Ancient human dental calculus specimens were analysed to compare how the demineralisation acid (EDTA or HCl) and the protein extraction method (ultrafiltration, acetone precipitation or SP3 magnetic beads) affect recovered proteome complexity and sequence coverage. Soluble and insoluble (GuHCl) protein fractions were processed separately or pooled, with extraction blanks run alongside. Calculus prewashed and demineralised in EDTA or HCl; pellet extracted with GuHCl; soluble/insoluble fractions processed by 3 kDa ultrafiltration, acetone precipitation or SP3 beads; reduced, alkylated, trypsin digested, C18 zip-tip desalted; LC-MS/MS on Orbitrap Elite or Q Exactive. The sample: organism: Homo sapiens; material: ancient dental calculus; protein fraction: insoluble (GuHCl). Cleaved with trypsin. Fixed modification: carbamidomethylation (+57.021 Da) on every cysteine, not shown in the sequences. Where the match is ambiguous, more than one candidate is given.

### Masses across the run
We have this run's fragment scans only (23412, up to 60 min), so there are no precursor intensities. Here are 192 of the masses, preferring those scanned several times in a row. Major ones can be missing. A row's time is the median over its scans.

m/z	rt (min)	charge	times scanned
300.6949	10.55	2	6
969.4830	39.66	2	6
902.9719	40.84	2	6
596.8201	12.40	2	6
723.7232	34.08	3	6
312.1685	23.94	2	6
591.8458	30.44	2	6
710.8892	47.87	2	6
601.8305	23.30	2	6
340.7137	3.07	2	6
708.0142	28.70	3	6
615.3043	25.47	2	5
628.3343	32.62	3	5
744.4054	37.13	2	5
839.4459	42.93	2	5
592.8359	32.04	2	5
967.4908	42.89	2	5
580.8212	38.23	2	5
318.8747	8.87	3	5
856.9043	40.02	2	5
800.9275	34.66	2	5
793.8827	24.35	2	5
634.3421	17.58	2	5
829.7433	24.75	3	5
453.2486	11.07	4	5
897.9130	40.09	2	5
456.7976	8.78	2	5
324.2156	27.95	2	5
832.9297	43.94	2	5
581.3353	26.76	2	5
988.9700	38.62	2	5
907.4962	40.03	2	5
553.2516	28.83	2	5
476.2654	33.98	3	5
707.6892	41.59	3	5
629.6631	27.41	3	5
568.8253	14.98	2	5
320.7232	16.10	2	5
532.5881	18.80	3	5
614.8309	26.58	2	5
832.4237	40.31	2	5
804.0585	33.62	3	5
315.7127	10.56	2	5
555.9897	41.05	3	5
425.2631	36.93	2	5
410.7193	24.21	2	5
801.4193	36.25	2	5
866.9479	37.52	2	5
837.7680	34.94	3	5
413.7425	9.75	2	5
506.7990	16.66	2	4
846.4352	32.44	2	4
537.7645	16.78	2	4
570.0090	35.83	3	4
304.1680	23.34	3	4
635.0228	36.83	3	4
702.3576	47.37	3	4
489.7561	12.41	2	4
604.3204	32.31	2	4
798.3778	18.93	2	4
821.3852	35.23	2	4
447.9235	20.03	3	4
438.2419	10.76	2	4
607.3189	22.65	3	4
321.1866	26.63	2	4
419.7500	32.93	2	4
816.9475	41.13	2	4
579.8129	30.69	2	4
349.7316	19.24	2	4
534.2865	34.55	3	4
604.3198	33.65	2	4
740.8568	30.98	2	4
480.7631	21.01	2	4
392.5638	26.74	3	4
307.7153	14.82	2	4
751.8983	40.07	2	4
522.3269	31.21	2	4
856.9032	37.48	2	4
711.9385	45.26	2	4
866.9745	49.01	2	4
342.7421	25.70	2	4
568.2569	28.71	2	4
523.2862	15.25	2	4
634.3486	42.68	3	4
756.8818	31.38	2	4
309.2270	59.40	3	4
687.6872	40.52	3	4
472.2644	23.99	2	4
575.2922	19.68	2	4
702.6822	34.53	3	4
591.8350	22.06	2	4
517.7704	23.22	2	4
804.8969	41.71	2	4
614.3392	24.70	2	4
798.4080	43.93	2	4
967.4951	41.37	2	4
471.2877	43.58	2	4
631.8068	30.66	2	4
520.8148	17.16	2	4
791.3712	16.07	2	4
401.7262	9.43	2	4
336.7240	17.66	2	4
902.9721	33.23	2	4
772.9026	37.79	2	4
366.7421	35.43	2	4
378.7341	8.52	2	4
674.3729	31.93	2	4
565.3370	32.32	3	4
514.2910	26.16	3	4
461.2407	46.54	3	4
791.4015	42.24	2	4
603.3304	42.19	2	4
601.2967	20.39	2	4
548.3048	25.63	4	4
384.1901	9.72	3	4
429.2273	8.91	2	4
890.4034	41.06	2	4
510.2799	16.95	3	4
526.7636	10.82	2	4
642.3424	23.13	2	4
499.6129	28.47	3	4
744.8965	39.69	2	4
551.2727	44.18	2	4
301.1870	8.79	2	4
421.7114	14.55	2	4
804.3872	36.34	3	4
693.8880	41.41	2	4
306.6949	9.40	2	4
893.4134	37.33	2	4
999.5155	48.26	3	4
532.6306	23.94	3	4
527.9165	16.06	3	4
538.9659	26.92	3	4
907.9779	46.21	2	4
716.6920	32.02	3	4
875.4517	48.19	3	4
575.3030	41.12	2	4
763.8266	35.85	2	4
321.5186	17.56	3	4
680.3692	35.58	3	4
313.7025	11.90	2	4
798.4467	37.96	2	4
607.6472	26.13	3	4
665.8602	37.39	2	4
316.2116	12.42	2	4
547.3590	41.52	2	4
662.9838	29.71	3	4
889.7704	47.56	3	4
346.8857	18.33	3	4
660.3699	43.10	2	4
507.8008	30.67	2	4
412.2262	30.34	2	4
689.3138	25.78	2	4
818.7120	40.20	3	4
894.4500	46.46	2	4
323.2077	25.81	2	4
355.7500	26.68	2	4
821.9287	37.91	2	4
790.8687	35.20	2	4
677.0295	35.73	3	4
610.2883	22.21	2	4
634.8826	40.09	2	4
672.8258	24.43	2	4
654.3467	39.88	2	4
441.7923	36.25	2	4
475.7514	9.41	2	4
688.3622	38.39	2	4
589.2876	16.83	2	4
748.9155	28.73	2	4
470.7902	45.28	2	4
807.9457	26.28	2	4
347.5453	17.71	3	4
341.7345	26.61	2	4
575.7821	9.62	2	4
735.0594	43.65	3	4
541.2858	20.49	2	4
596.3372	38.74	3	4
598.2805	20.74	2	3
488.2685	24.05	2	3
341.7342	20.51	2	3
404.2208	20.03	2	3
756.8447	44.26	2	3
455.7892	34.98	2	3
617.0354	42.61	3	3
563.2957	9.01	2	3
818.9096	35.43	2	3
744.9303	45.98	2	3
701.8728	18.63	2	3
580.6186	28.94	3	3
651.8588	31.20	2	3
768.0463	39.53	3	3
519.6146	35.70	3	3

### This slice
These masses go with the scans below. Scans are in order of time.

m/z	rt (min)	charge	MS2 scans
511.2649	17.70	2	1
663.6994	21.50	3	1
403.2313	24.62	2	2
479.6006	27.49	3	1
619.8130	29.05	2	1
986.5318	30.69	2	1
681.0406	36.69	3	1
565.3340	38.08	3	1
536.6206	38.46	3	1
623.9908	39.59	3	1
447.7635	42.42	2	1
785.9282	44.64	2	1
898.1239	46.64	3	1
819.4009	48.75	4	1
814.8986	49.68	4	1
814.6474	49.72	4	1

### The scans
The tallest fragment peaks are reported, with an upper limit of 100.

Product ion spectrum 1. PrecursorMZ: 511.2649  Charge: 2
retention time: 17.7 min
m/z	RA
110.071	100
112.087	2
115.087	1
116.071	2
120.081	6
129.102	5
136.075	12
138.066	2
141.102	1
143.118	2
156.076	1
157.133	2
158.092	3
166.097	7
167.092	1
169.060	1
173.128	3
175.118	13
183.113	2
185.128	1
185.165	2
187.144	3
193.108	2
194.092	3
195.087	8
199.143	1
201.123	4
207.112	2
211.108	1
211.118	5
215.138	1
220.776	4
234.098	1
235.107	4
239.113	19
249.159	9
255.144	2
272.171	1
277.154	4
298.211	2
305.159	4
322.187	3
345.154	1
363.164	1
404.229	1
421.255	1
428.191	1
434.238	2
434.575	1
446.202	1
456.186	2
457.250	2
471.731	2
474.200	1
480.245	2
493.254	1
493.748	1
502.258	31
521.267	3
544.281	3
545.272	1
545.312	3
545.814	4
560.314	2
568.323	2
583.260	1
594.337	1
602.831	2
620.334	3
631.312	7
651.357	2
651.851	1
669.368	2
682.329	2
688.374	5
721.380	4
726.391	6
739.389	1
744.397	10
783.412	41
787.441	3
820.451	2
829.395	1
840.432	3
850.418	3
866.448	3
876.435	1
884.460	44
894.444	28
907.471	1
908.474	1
Peaks accounted for: immonium H (110.071), immonium R-NH3 (112.087), immonium F (120.081), y1-NH3 (158.092), y1 (175.118), a2 (211.118), b2 (239.113), y2-NH3 (305.159), y2 (322.187), internal GGTF (363.164), y3-NH3 (404.229), y3 (421.255), prec-H2O++ (502.258), y4 (568.323), b6-H2O (583.260), y5-H2O (651.357), y5 (669.368), b7-H2O (682.329), y6 (726.391), y7 (783.412), b8-H2O (829.395), y8-H2O (866.448), y8 (884.460)
Interpretation: HTGGTFVFR
ID confidence: 0.99

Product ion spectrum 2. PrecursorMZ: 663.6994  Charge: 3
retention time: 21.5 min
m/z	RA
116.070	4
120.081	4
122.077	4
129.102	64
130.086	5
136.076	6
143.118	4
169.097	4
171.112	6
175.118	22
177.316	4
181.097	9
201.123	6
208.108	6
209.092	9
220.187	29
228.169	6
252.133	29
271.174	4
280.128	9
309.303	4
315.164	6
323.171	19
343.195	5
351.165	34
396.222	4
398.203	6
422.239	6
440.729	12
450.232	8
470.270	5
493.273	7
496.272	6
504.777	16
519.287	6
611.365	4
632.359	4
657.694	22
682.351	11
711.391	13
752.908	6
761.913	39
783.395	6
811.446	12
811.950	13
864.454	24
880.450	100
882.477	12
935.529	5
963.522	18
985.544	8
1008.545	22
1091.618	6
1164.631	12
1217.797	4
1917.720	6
Peaks accounted for: immonium Y (136.076), internal AV-CO (143.118), internal PA (169.097), internal AV (171.112), y1 (175.118), internal VT (201.123), b2-H2O (208.108), b2-NH3 (209.092), internal VK (228.169), b3-NH3 (280.128), internal GTVG (315.164), internal AAVT (343.195), b4-NH3 (351.165), y8++ (440.729), b5-NH3 (450.232), y9++ (504.777), y5 (519.287), y12++ (632.359), prec-H2O+++ (657.694), y6 (682.351), y14++ (711.391), y15-H2O++ (752.908), y15++ (761.913), y7 (783.395), y16++ (811.446), y16++ isotope (811.950), y8 (880.450), b11-H2O (963.522), y9 (1008.545), b12-H2O (1091.618), y11 (1164.631)
Interpretation: QPAAVTGTVGVKPTYGTVSR
ID confidence: 0.99

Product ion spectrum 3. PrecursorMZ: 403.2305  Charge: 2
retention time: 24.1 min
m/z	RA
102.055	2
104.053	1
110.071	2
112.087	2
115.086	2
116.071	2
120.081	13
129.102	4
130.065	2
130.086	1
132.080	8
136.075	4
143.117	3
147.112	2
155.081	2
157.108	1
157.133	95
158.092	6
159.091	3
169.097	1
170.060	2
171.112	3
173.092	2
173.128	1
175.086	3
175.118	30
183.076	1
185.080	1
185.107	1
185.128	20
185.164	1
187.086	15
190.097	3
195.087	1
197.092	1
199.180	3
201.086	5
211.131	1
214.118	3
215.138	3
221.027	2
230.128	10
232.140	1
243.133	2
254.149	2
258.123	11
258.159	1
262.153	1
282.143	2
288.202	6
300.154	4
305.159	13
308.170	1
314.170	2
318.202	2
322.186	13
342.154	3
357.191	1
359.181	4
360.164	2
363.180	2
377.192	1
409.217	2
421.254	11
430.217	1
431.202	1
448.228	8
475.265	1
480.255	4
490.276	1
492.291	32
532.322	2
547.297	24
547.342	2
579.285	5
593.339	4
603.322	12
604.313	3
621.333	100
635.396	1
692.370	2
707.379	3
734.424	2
Peaks accounted for: immonium E (102.055), immonium R-NH3 (112.087), immonium F (120.081), internal VA-CO (143.117), y1-H2O (157.108), a2 (157.133), y1-NH3 (158.092), internal VA (171.112), y1 (175.118), b2 (185.128), internal LE-CO (215.138), internal LE (243.133), b3 (314.170), y4-NH3 (475.265), y4 (492.291), y5-H2O (603.322), y5 (621.333), y6 (734.424)
Interpretation: ALEFVAR
ID confidence: 0.60

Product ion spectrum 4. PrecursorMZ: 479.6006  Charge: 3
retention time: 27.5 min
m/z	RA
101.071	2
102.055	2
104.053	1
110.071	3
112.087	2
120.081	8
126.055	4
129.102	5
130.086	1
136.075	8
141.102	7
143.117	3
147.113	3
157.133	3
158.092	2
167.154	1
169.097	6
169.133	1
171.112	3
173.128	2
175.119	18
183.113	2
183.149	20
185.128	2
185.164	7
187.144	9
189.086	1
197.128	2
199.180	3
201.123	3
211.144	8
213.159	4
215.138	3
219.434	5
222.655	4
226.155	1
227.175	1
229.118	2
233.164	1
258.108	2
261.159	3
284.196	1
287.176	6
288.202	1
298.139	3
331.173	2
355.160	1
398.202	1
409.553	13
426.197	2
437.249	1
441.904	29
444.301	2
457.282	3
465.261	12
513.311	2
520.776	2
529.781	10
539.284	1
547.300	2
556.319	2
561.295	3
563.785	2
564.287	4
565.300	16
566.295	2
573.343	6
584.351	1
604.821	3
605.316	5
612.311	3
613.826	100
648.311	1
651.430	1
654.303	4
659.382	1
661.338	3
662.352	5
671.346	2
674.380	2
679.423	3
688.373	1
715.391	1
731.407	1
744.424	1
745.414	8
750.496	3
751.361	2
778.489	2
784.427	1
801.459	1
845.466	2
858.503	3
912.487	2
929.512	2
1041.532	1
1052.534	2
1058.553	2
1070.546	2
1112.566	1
Peaks accounted for: immonium E (102.055), immonium R-NH3 (112.087), internal PA-CO (141.102), internal AL-CO (157.133), y1-NH3 (158.092), internal PA (169.097), y1 (175.119), a2 (183.149), internal AL (185.128), internal LD-CO (201.123), b2 (211.144), y3++ (222.655), internal LD (229.118), internal AEG (258.108), y4++ (287.176), internal PAE (298.139), internal PAEG (355.160), y11+++ (409.553), internal PAEGA (426.197), y12+++ (441.904), y3 (444.301), y8++ (465.261), y9-H2O++ (520.776), y9++ (529.781), internal PAEGAL (539.284), y4-NH3 (556.319), b6 (565.300), y4 (573.343), y11-H2O++ (604.821), y11-NH3++ (605.316), y11++ (613.826), y12++ (662.352), y5-NH3 (671.346), y5 (688.373), b8-H2O (731.407), y6-NH3 (784.427), y6 (801.459), y8-NH3 (912.487), y8 (929.512), y9-NH3 (1041.532), y9 (1058.553), y10-NH3 (1112.566)
Interpretation: LPPAEGALDEIRR
ID confidence: 0.99

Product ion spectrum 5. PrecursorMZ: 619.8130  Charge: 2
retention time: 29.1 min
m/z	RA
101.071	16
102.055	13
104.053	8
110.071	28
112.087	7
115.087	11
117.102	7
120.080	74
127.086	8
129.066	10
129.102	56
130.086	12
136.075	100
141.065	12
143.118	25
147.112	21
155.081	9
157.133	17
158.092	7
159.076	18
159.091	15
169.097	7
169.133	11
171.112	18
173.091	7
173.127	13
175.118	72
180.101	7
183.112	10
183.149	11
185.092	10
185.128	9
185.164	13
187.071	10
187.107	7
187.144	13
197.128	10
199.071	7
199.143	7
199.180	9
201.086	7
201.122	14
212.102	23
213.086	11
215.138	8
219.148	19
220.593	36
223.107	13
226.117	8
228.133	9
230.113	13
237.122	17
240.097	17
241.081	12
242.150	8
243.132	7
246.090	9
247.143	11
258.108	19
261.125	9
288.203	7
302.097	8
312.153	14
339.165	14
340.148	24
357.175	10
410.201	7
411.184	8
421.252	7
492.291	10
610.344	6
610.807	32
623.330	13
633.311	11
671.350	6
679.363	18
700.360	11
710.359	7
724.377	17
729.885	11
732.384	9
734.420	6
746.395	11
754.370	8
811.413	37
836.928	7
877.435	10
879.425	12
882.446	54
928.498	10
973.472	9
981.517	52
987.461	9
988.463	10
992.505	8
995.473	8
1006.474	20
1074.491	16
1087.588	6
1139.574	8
Peaks accounted for: a1 (101.071), immonium E (102.055), immonium M (104.053), immonium R-NH3 (112.087), immonium F (120.080), y1-NH3 (158.092), y1 (175.118), a2 (230.113), b2-H2O (240.097), b2-NH3 (241.081), b2 (258.108), b3-H2O (339.165), b3-NH3 (340.148), b3 (357.175), b4-H2O (410.201), b4-NH3 (411.184), y3 (421.252), y4 (492.291), prec-H2O++ (610.807), y5 (623.330), y6 (724.377), y7 (811.413), y8 (882.446), y9 (981.517)
Interpretation: QEVASTMAFVR
ID confidence: 0.99

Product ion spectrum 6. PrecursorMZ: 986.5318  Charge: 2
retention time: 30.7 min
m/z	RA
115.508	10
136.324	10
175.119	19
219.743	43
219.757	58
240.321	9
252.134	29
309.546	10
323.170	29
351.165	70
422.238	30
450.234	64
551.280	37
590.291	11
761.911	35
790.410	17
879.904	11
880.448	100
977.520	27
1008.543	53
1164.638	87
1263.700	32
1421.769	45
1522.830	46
Against scan 2, this peptide measures about 17.03 Da lighter. The peaks in common include that scan's y1, y8, y9, y11 and y15++.
Peaks accounted for: y1 (175.119), a3 (252.134), a4 (323.170), b4 (351.165), a5 (422.238), b5 (450.234), b6 (551.280), b7-H2O (590.291), y15++ (761.911), b9-H2O (790.410), y8 (880.448), prec-H2O++ (977.520), y9 (1008.543), y11 (1164.638), y12 (1263.700), y14 (1421.769), y15 (1522.830)
Interpretation: (pyro)-QPAAVTGTVGVKPTYGTVSR
ID confidence: 0.90

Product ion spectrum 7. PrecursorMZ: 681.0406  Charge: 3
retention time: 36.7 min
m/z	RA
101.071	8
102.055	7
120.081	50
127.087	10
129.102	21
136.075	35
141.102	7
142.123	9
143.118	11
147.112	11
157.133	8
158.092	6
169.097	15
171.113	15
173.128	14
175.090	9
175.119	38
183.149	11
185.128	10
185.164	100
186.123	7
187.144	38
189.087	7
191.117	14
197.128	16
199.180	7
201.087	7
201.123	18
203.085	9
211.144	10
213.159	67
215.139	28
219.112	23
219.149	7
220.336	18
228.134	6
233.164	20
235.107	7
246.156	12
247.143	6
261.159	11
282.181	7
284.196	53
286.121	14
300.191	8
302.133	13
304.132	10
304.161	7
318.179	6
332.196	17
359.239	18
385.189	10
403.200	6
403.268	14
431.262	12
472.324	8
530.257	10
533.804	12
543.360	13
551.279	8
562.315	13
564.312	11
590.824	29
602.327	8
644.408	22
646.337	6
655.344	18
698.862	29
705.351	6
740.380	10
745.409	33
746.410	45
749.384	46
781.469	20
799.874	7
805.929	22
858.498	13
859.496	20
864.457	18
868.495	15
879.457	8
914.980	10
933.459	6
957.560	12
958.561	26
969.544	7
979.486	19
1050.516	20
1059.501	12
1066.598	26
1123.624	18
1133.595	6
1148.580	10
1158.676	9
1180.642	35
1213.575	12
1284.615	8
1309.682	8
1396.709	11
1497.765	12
Peaks accounted for: immonium E (102.055), immonium F (120.081), internal IA-CO (157.133), y1-NH3 (158.092), y1 (175.119), internal IA (185.128), a2 (185.164), internal IT-CO (187.144), internal TS (189.087), internal AF-CO (191.117), internal IT-H2O (197.128), b2 (213.159), internal IT (215.139), internal AF (219.112), internal FI-CO (233.164), y2 (246.156), internal FI (261.159), b3 (284.196), internal IAF (332.196), y3 (359.239), a4 (403.268), b4 (431.262), y4 (472.324), y10++ (533.804), y5 (543.360), y11++ (562.315), y12++ (590.824), y6 (644.408), y13-H2O++ (646.337), y13++ (655.344), y14++ (698.862), y15-H2O++ (740.380), y15++ (749.384), y7 (781.469), y16++ (805.929), y8 (868.495), y17++ (879.457), y18++ (914.980), y9 (969.544), y10 (1066.598), y11 (1123.624), y12 (1180.642), y13 (1309.682), y14 (1396.709), y15 (1497.765)
Interpretation: VIAFITSEGGPTSHTAILAR
ID confidence: 0.99

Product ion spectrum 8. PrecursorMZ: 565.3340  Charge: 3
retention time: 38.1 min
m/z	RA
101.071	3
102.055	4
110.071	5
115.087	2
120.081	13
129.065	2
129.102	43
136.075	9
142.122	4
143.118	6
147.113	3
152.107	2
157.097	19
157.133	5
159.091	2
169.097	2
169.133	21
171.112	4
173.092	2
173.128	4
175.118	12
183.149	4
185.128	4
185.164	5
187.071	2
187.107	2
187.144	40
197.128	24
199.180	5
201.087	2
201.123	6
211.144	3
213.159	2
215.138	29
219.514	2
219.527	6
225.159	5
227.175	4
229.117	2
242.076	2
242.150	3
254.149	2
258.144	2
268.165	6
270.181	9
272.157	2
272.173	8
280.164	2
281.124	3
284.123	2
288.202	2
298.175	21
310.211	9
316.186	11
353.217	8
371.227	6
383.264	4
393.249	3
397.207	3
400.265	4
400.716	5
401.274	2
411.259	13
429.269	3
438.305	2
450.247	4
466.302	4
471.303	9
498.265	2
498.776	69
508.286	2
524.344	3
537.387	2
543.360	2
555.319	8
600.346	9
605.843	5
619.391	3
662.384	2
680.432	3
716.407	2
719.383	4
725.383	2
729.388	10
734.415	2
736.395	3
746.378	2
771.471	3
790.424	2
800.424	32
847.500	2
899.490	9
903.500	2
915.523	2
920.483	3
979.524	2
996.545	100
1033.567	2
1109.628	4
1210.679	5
Peaks accounted for: immonium E (102.055), a2 (129.102), internal VA-CO (143.118), b2 (157.097), internal PV-CO (169.133), internal VA (171.112), internal AE-CO (173.092), y1 (175.118), internal IP-CO (183.149), internal VL-CO (185.164), internal LT-CO (187.144), internal PV (197.128), internal AE (201.087), internal IP (211.144), internal VL (213.159), internal LT (215.138), internal PVA (268.165), b3 (270.181), y2 (272.173), internal TLT-H2O (298.175), internal IPV (310.211), internal TLT (316.186), b4-H2O (353.217), b4 (371.227), internal PVAE (397.207), y3 (400.265), y7++ (400.716), internal TIPV (411.259), internal LTLT (429.269), y8++ (450.247), b5-H2O (466.302), y4 (471.303), y9++ (498.776), y10++ (555.319), y5 (600.346), y11++ (605.843), y12++ (662.384), b7-H2O (680.432), y6 (729.388), y7 (800.424), prec++ (847.500), y8 (899.490), y9-NH3 (979.524), y9 (996.545), y10 (1109.628), y11 (1210.679)
Interpretation: GVLTLTIPVAEEAKPR
ID confidence: 0.99

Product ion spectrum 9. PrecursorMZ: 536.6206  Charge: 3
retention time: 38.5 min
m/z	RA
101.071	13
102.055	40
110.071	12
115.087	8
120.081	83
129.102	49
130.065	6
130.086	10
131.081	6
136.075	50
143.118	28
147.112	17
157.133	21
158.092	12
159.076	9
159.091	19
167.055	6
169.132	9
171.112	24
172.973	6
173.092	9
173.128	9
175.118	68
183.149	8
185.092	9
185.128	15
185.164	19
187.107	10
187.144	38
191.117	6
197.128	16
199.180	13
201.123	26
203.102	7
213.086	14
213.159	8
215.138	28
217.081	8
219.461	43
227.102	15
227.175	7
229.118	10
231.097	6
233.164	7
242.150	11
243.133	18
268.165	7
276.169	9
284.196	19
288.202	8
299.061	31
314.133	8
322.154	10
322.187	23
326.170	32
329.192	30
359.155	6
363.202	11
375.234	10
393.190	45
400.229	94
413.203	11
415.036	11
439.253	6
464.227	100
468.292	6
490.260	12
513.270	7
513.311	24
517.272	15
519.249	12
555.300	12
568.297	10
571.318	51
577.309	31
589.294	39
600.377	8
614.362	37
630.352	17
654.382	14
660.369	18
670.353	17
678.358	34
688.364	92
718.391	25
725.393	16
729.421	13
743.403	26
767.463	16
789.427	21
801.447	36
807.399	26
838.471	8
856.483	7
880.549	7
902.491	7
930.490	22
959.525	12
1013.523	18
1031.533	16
Peaks accounted for: immonium E (102.055), immonium F (120.081), y1-NH3 (158.092), y1 (175.118), b2 (276.169), internal SPE (314.133), internal PEV (326.170), b3 (363.202), internal SPEV (413.203), internal PEVL (439.253), y4 (464.227), internal PEVLE (568.297), y5 (577.309), b5 (589.294), a6 (660.369), b6-H2O (670.353), y6 (678.358), b6 (688.364), b7 (801.447), y7 (807.399), a8 (902.491), b8 (930.490), b9-H2O (1013.523), b9 (1031.533)
Interpretation: KFSPEVLETLSAMR
ID confidence: 0.50
Other possibilities: KFSPEVLETISAMR 0.50
Mass alone cannot separate the I and L versions.

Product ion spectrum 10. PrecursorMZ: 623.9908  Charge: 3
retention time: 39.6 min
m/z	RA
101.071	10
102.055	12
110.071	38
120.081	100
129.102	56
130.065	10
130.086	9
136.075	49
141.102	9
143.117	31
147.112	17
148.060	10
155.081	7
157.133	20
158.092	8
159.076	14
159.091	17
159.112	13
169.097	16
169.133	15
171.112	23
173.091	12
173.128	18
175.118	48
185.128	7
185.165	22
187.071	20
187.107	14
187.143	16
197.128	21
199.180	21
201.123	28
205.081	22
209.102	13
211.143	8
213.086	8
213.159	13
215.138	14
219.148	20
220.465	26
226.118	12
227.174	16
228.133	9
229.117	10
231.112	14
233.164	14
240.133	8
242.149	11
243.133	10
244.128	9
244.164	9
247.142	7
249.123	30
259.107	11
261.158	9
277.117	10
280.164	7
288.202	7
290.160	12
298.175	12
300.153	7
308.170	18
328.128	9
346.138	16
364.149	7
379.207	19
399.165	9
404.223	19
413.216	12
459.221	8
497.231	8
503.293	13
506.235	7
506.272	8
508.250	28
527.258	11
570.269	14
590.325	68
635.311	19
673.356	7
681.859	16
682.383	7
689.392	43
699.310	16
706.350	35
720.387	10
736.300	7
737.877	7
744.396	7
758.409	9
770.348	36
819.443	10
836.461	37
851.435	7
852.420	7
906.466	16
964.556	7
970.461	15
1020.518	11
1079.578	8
Peaks accounted for: immonium E (102.055), immonium H (110.071), immonium F (120.081), a2 (143.117), y1-NH3 (158.092), immonium W (159.091), b2 (171.112), y1 (175.118), b3-H2O (290.160), b3 (308.170), b4 (379.207), internal PWD (399.165), y4 (404.223), y5 (503.293), b5 (508.250), internal PWDK (527.258), y6 (590.325), y12++ (681.859), y7 (689.392), y8 (836.461), y9 (964.556), y10 (1079.578)
Interpretation: GIHAEPWDKFVSVATGR
ID confidence: 0.99

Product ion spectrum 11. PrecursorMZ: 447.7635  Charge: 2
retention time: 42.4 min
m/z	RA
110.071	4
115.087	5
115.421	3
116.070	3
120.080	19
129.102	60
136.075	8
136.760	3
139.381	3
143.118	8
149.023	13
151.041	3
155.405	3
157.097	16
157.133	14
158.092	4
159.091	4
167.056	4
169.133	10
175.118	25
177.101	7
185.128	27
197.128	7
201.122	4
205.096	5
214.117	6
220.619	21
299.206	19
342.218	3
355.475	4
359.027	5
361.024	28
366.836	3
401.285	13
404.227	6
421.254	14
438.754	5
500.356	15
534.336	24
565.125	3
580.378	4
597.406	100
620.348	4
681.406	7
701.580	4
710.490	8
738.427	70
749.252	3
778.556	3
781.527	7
Peaks accounted for: immonium F (120.080), a2 (129.102), b2 (157.097), y1-NH3 (158.092), y1 (175.118), b3 (214.117), y3-NH3 (404.227), y3 (421.254), prec-H2O++ (438.754), y4 (534.336), y5 (681.406), y6 (738.427)
Interpretation: GVGFLFVR
ID confidence: 0.85

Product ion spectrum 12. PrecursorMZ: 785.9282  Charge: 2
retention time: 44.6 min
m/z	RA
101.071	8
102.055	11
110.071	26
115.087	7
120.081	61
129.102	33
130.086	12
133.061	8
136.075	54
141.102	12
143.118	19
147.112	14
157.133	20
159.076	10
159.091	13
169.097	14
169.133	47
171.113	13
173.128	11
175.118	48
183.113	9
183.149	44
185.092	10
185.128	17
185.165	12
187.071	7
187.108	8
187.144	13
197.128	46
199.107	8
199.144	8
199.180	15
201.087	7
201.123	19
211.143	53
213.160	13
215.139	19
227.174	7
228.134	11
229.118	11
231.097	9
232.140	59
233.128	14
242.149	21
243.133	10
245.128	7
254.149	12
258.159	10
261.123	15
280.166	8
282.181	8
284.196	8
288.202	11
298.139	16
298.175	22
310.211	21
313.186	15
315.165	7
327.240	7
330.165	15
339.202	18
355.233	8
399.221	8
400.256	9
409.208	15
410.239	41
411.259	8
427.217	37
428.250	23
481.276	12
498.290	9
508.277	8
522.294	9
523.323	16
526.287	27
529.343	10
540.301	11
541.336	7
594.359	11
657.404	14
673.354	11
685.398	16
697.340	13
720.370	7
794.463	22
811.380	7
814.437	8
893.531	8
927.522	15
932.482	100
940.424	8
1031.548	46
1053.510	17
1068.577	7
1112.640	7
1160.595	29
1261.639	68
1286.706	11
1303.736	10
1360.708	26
Peaks accounted for: immonium E (102.055), immonium F (120.081), y1 (175.118), a2 (183.149), b2 (211.143), y2 (232.140), internal PVT-H2O (280.166), internal PVT (298.175), b3 (310.211), internal VTE (330.165), b4 (411.259), internal PVTE (427.217), b5-H2O (522.294), internal PVTEV (526.287), b5 (540.301), internal PVTEVF (673.354), y8 (932.482), y9 (1031.548), y10 (1160.595), y11 (1261.639), y12 (1360.708)
Interpretation: IPVTEVFPVVED(me)GR
ID confidence: 0.60
Other possibilities: IPVTEVFPVVE(me)DGR 0.25
Same sequence; the site is what is uncertain.

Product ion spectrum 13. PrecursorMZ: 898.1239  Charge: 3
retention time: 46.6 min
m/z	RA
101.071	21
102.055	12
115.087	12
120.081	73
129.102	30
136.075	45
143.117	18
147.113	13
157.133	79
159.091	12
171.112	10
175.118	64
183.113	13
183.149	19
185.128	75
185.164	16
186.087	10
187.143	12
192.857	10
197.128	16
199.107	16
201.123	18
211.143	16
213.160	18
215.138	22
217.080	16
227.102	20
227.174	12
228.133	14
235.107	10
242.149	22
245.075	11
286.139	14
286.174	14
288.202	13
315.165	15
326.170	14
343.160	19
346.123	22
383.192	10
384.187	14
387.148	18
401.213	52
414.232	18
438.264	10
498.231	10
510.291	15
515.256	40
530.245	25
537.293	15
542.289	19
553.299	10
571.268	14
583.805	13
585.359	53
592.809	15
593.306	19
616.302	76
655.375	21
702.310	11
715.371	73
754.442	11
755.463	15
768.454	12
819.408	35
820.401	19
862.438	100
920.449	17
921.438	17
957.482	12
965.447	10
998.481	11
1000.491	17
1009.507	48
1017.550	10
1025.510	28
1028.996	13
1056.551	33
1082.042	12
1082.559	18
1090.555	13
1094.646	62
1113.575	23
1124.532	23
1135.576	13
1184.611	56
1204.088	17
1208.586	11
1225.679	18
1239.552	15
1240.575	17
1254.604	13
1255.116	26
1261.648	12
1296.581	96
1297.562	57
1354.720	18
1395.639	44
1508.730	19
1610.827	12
Peaks accounted for: immonium Q (101.071), immonium E (102.055), immonium F (120.081), internal IG-CO (143.117), a2 (157.133), internal IG (171.112), y1 (175.118), internal VT-H2O (183.113), b2 (185.128), internal IV-CO (185.164), internal LT-CO (187.143), internal LT-H2O (197.128), internal PE-CO (199.107), internal VT (201.123), internal IV (213.160), internal LT (215.138), internal PE (227.102), internal VQ (228.133), internal QI (242.149), b3 (286.174), internal VTN (315.165), y3-NH3 (384.187), internal VGDD (387.148), y3 (401.213), internal IGDK (414.232), y4-NH3 (498.231), y4 (515.256), b11-H2O++ (583.805), b11++ (592.809), b11++ isotope (593.306), y5 (616.302), y6 (715.371), y7 (862.438), b9 (957.482), y8 (1009.507), b10 (1056.551), y9 (1124.532), b11 (1184.611), y21++ (1204.088), y10 (1239.552), y22++ (1254.604), y22++ isotope (1255.116), y11 (1296.581), y12 (1395.639), y13 (1508.730)
Interpretation: ALTEEIGDKVQIVGDDFFVTNPER
ID confidence: 0.99
Likely co-fragmented peptide: GDLGVEMPLEAVPLVQK/2 at m/z 897.99, with y1 (147.113), b3 (286.139), b4 (343.160), b6 (571.268), b7 (702.310)

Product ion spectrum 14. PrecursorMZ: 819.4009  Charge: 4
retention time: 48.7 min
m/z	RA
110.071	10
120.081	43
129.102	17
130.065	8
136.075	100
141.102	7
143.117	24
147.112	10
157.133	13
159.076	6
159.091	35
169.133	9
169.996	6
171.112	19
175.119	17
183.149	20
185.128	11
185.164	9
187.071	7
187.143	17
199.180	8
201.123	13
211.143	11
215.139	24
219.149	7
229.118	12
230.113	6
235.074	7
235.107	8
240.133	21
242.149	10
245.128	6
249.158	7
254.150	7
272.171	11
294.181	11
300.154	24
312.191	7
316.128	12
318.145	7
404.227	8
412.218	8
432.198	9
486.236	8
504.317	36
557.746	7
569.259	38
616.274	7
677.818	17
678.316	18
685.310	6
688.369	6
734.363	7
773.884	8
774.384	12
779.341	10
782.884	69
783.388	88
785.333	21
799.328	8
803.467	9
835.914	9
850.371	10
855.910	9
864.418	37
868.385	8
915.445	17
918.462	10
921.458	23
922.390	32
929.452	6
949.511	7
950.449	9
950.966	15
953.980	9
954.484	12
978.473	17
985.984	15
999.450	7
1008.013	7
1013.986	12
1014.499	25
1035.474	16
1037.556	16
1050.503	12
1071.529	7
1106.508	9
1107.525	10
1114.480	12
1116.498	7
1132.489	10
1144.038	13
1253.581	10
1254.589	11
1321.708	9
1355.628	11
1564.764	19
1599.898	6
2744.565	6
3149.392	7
Peaks accounted for: immonium H (110.071), immonium F (120.081), immonium Y (136.075), internal LA-CO (157.133), internal SA (159.076), y1 (175.119), internal PI-CO (183.149), internal LA (185.128), internal AD (187.071), internal TI-CO (187.143), internal SL (201.123), internal PI (211.143), internal TI (215.139), internal DL (229.118), internal M(ox)S (235.074), internal AY (235.107), b3-H2O (240.133), y2 (272.171), internal PIT-H2O (294.181), internal IAD (300.154), internal PIT (312.191), b5-CH4SO (412.218), y3 (432.198), y4 (569.259), b7-H2O (616.274), y11++ (677.818), y11++ isotope (678.316), y12++ (734.363), y13-H2O++ (773.884), y13-H2O++ isotope (774.384), b8-H2O (779.341), y13++ (782.884), y13++ isotope (783.388), y6 (785.333), b9-H2O (850.371), y14-NH3++ (855.910), y14++ (864.418), b9 (868.385), y7 (922.390), y16++ (978.473), y17++ (1013.986), y8 (1035.474), y9 (1106.508), b11-H2O (1114.480), b11 (1132.489), y10 (1253.581), y10 isotope (1254.589), y13 (1564.764)
Interpretation: GSLAM(ox)SAYAYTIADLYPITFALHTDHCPR with an M+3 precursor
ID confidence: 0.99

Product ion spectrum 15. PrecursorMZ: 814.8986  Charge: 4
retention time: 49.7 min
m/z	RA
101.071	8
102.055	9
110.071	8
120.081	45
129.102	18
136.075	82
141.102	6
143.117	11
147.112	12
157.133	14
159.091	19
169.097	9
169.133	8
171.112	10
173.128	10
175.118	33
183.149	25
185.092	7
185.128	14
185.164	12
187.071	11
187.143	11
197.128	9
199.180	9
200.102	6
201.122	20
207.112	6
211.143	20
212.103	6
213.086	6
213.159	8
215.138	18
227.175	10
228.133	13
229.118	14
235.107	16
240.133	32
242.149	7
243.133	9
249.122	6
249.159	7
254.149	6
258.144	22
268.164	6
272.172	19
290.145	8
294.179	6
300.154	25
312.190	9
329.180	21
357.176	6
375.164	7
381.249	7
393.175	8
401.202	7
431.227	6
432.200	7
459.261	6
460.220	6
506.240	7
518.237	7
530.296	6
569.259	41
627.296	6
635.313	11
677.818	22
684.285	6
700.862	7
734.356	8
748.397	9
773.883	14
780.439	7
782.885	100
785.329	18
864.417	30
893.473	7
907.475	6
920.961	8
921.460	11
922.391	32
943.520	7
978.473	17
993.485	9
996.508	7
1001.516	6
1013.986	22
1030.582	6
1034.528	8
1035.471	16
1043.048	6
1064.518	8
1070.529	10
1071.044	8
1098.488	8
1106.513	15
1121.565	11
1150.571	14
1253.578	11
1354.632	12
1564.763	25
Peaks accounted for: immonium H (110.071), immonium F (120.081), immonium Y (136.075), internal LA-CO (157.133), internal SL-CO (173.128), y1 (175.118), internal PI-CO (183.149), internal LA (185.128), internal AD (187.071), internal TI-CO (187.143), internal TI-H2O (197.128), internal SL (201.122), internal AY-CO (207.112), internal PI (211.143), internal TI (215.138), internal DL (229.118), internal AY (235.107), b3-H2O (240.133), internal TF (249.122), b3 (258.144), y2 (272.172), internal PIT-H2O (294.179), internal IAD (300.154), internal PIT (312.190), b4 (329.180), y6++ (393.175), internal TIAD (401.202), y3 (432.200), internal PITF (459.261), b5 (460.220), y8++ (518.237), internal PITFA (530.296), y4 (569.259), y10++ (627.296), y11++ (677.818), y5 (684.285), y12++ (734.356), y13-H2O++ (773.883), y13++ (782.885), y6 (785.329), y14++ (864.417), y15++ (920.961), y15++ isotope (921.460), y7 (922.391), y16++ (978.473), y17++ (1013.986), y8 (1035.471), y18++ (1070.529), b11-H2O (1098.488), y9 (1106.513), y10 (1253.578), y11 (1354.632), y13 (1564.763)
Interpretation: GSLAMSAYAYTIADLYPITFALHTDHCPR with an M+1 precursor
ID confidence: 0.99

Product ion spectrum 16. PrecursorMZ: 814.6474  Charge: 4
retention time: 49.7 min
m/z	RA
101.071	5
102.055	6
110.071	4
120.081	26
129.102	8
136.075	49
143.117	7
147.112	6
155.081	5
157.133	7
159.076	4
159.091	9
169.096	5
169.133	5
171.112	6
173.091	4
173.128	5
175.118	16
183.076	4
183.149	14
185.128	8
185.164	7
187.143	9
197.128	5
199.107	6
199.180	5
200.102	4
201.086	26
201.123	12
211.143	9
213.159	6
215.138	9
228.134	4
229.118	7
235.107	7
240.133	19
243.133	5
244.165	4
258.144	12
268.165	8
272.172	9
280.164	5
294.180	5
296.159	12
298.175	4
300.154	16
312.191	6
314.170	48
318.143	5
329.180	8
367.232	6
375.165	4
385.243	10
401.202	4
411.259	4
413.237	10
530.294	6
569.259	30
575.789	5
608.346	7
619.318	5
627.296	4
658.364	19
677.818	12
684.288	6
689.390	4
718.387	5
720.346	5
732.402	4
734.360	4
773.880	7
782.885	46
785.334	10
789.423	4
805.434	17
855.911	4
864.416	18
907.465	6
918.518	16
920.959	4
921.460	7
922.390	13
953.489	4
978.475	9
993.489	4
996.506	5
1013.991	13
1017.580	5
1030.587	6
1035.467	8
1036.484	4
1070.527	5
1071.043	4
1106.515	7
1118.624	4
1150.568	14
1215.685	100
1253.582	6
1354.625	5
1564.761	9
Peaks accounted for: immonium H (110.071), immonium F (120.081), immonium Y (136.075), y1 (175.118), b3-H2O (240.133), b3 (258.144), y2 (272.172), internal PIT-H2O (294.180), internal IAD (300.154), internal PIT (312.191), b4 (329.180), internal TIAD (401.202), internal IADL (413.237), internal PITFA (530.294), y4 (569.259), y10++ (627.296), y11++ (677.818), y5 (684.288), y12++ (734.360), y13-H2O++ (773.880), y13++ (782.885), y6 (785.334), y14-NH3++ (855.911), y14++ (864.416), y15++ (920.959), y15++ isotope (921.460), y7 (922.390), y16++ (978.475), y17++ (1013.991), y8 (1035.467), y18++ (1070.527), y9 (1106.515), y10 (1253.582), y11 (1354.625), y13 (1564.761)
Interpretation: GSLAMSAYAYTIADLYPITFALHTDHCPR
ID confidence: 0.99

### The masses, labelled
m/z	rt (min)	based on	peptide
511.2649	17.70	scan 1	HTGGTFVFR
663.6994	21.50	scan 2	QPAAVTGTVGVKPTYGTVSR
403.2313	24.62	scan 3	ALEFVAR (uncertain)
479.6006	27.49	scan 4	LPPAEGALDEIRR
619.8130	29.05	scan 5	QEVASTMAFVR
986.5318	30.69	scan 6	(pyro)-QPAAVTGTVGVKPTYGTVSR
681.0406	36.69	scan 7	VIAFITSEGGPTSHTAILAR
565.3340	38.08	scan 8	GVLTLTIPVAEEAKPR
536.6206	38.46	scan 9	KFSPEVLETLSAMR (I or L uncertain)
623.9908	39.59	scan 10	GIHAEPWDKFVSVATGR
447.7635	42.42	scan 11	GVGFLFVR
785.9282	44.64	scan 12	IPVTEVFPVVED(me)GR (site uncertain)
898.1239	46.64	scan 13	ALTEEIGDKVQIVGDDFFVTNPER
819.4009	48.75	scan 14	GSLAM(ox)SAYAYTIADLYPITFALHTDHCPR with an M+3 precursor
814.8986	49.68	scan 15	GSLAMSAYAYTIADLYPITFALHTDHCPR with an M+1 precursor
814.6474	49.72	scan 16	GSLAMSAYAYTIADLYPITFALHTDHCPR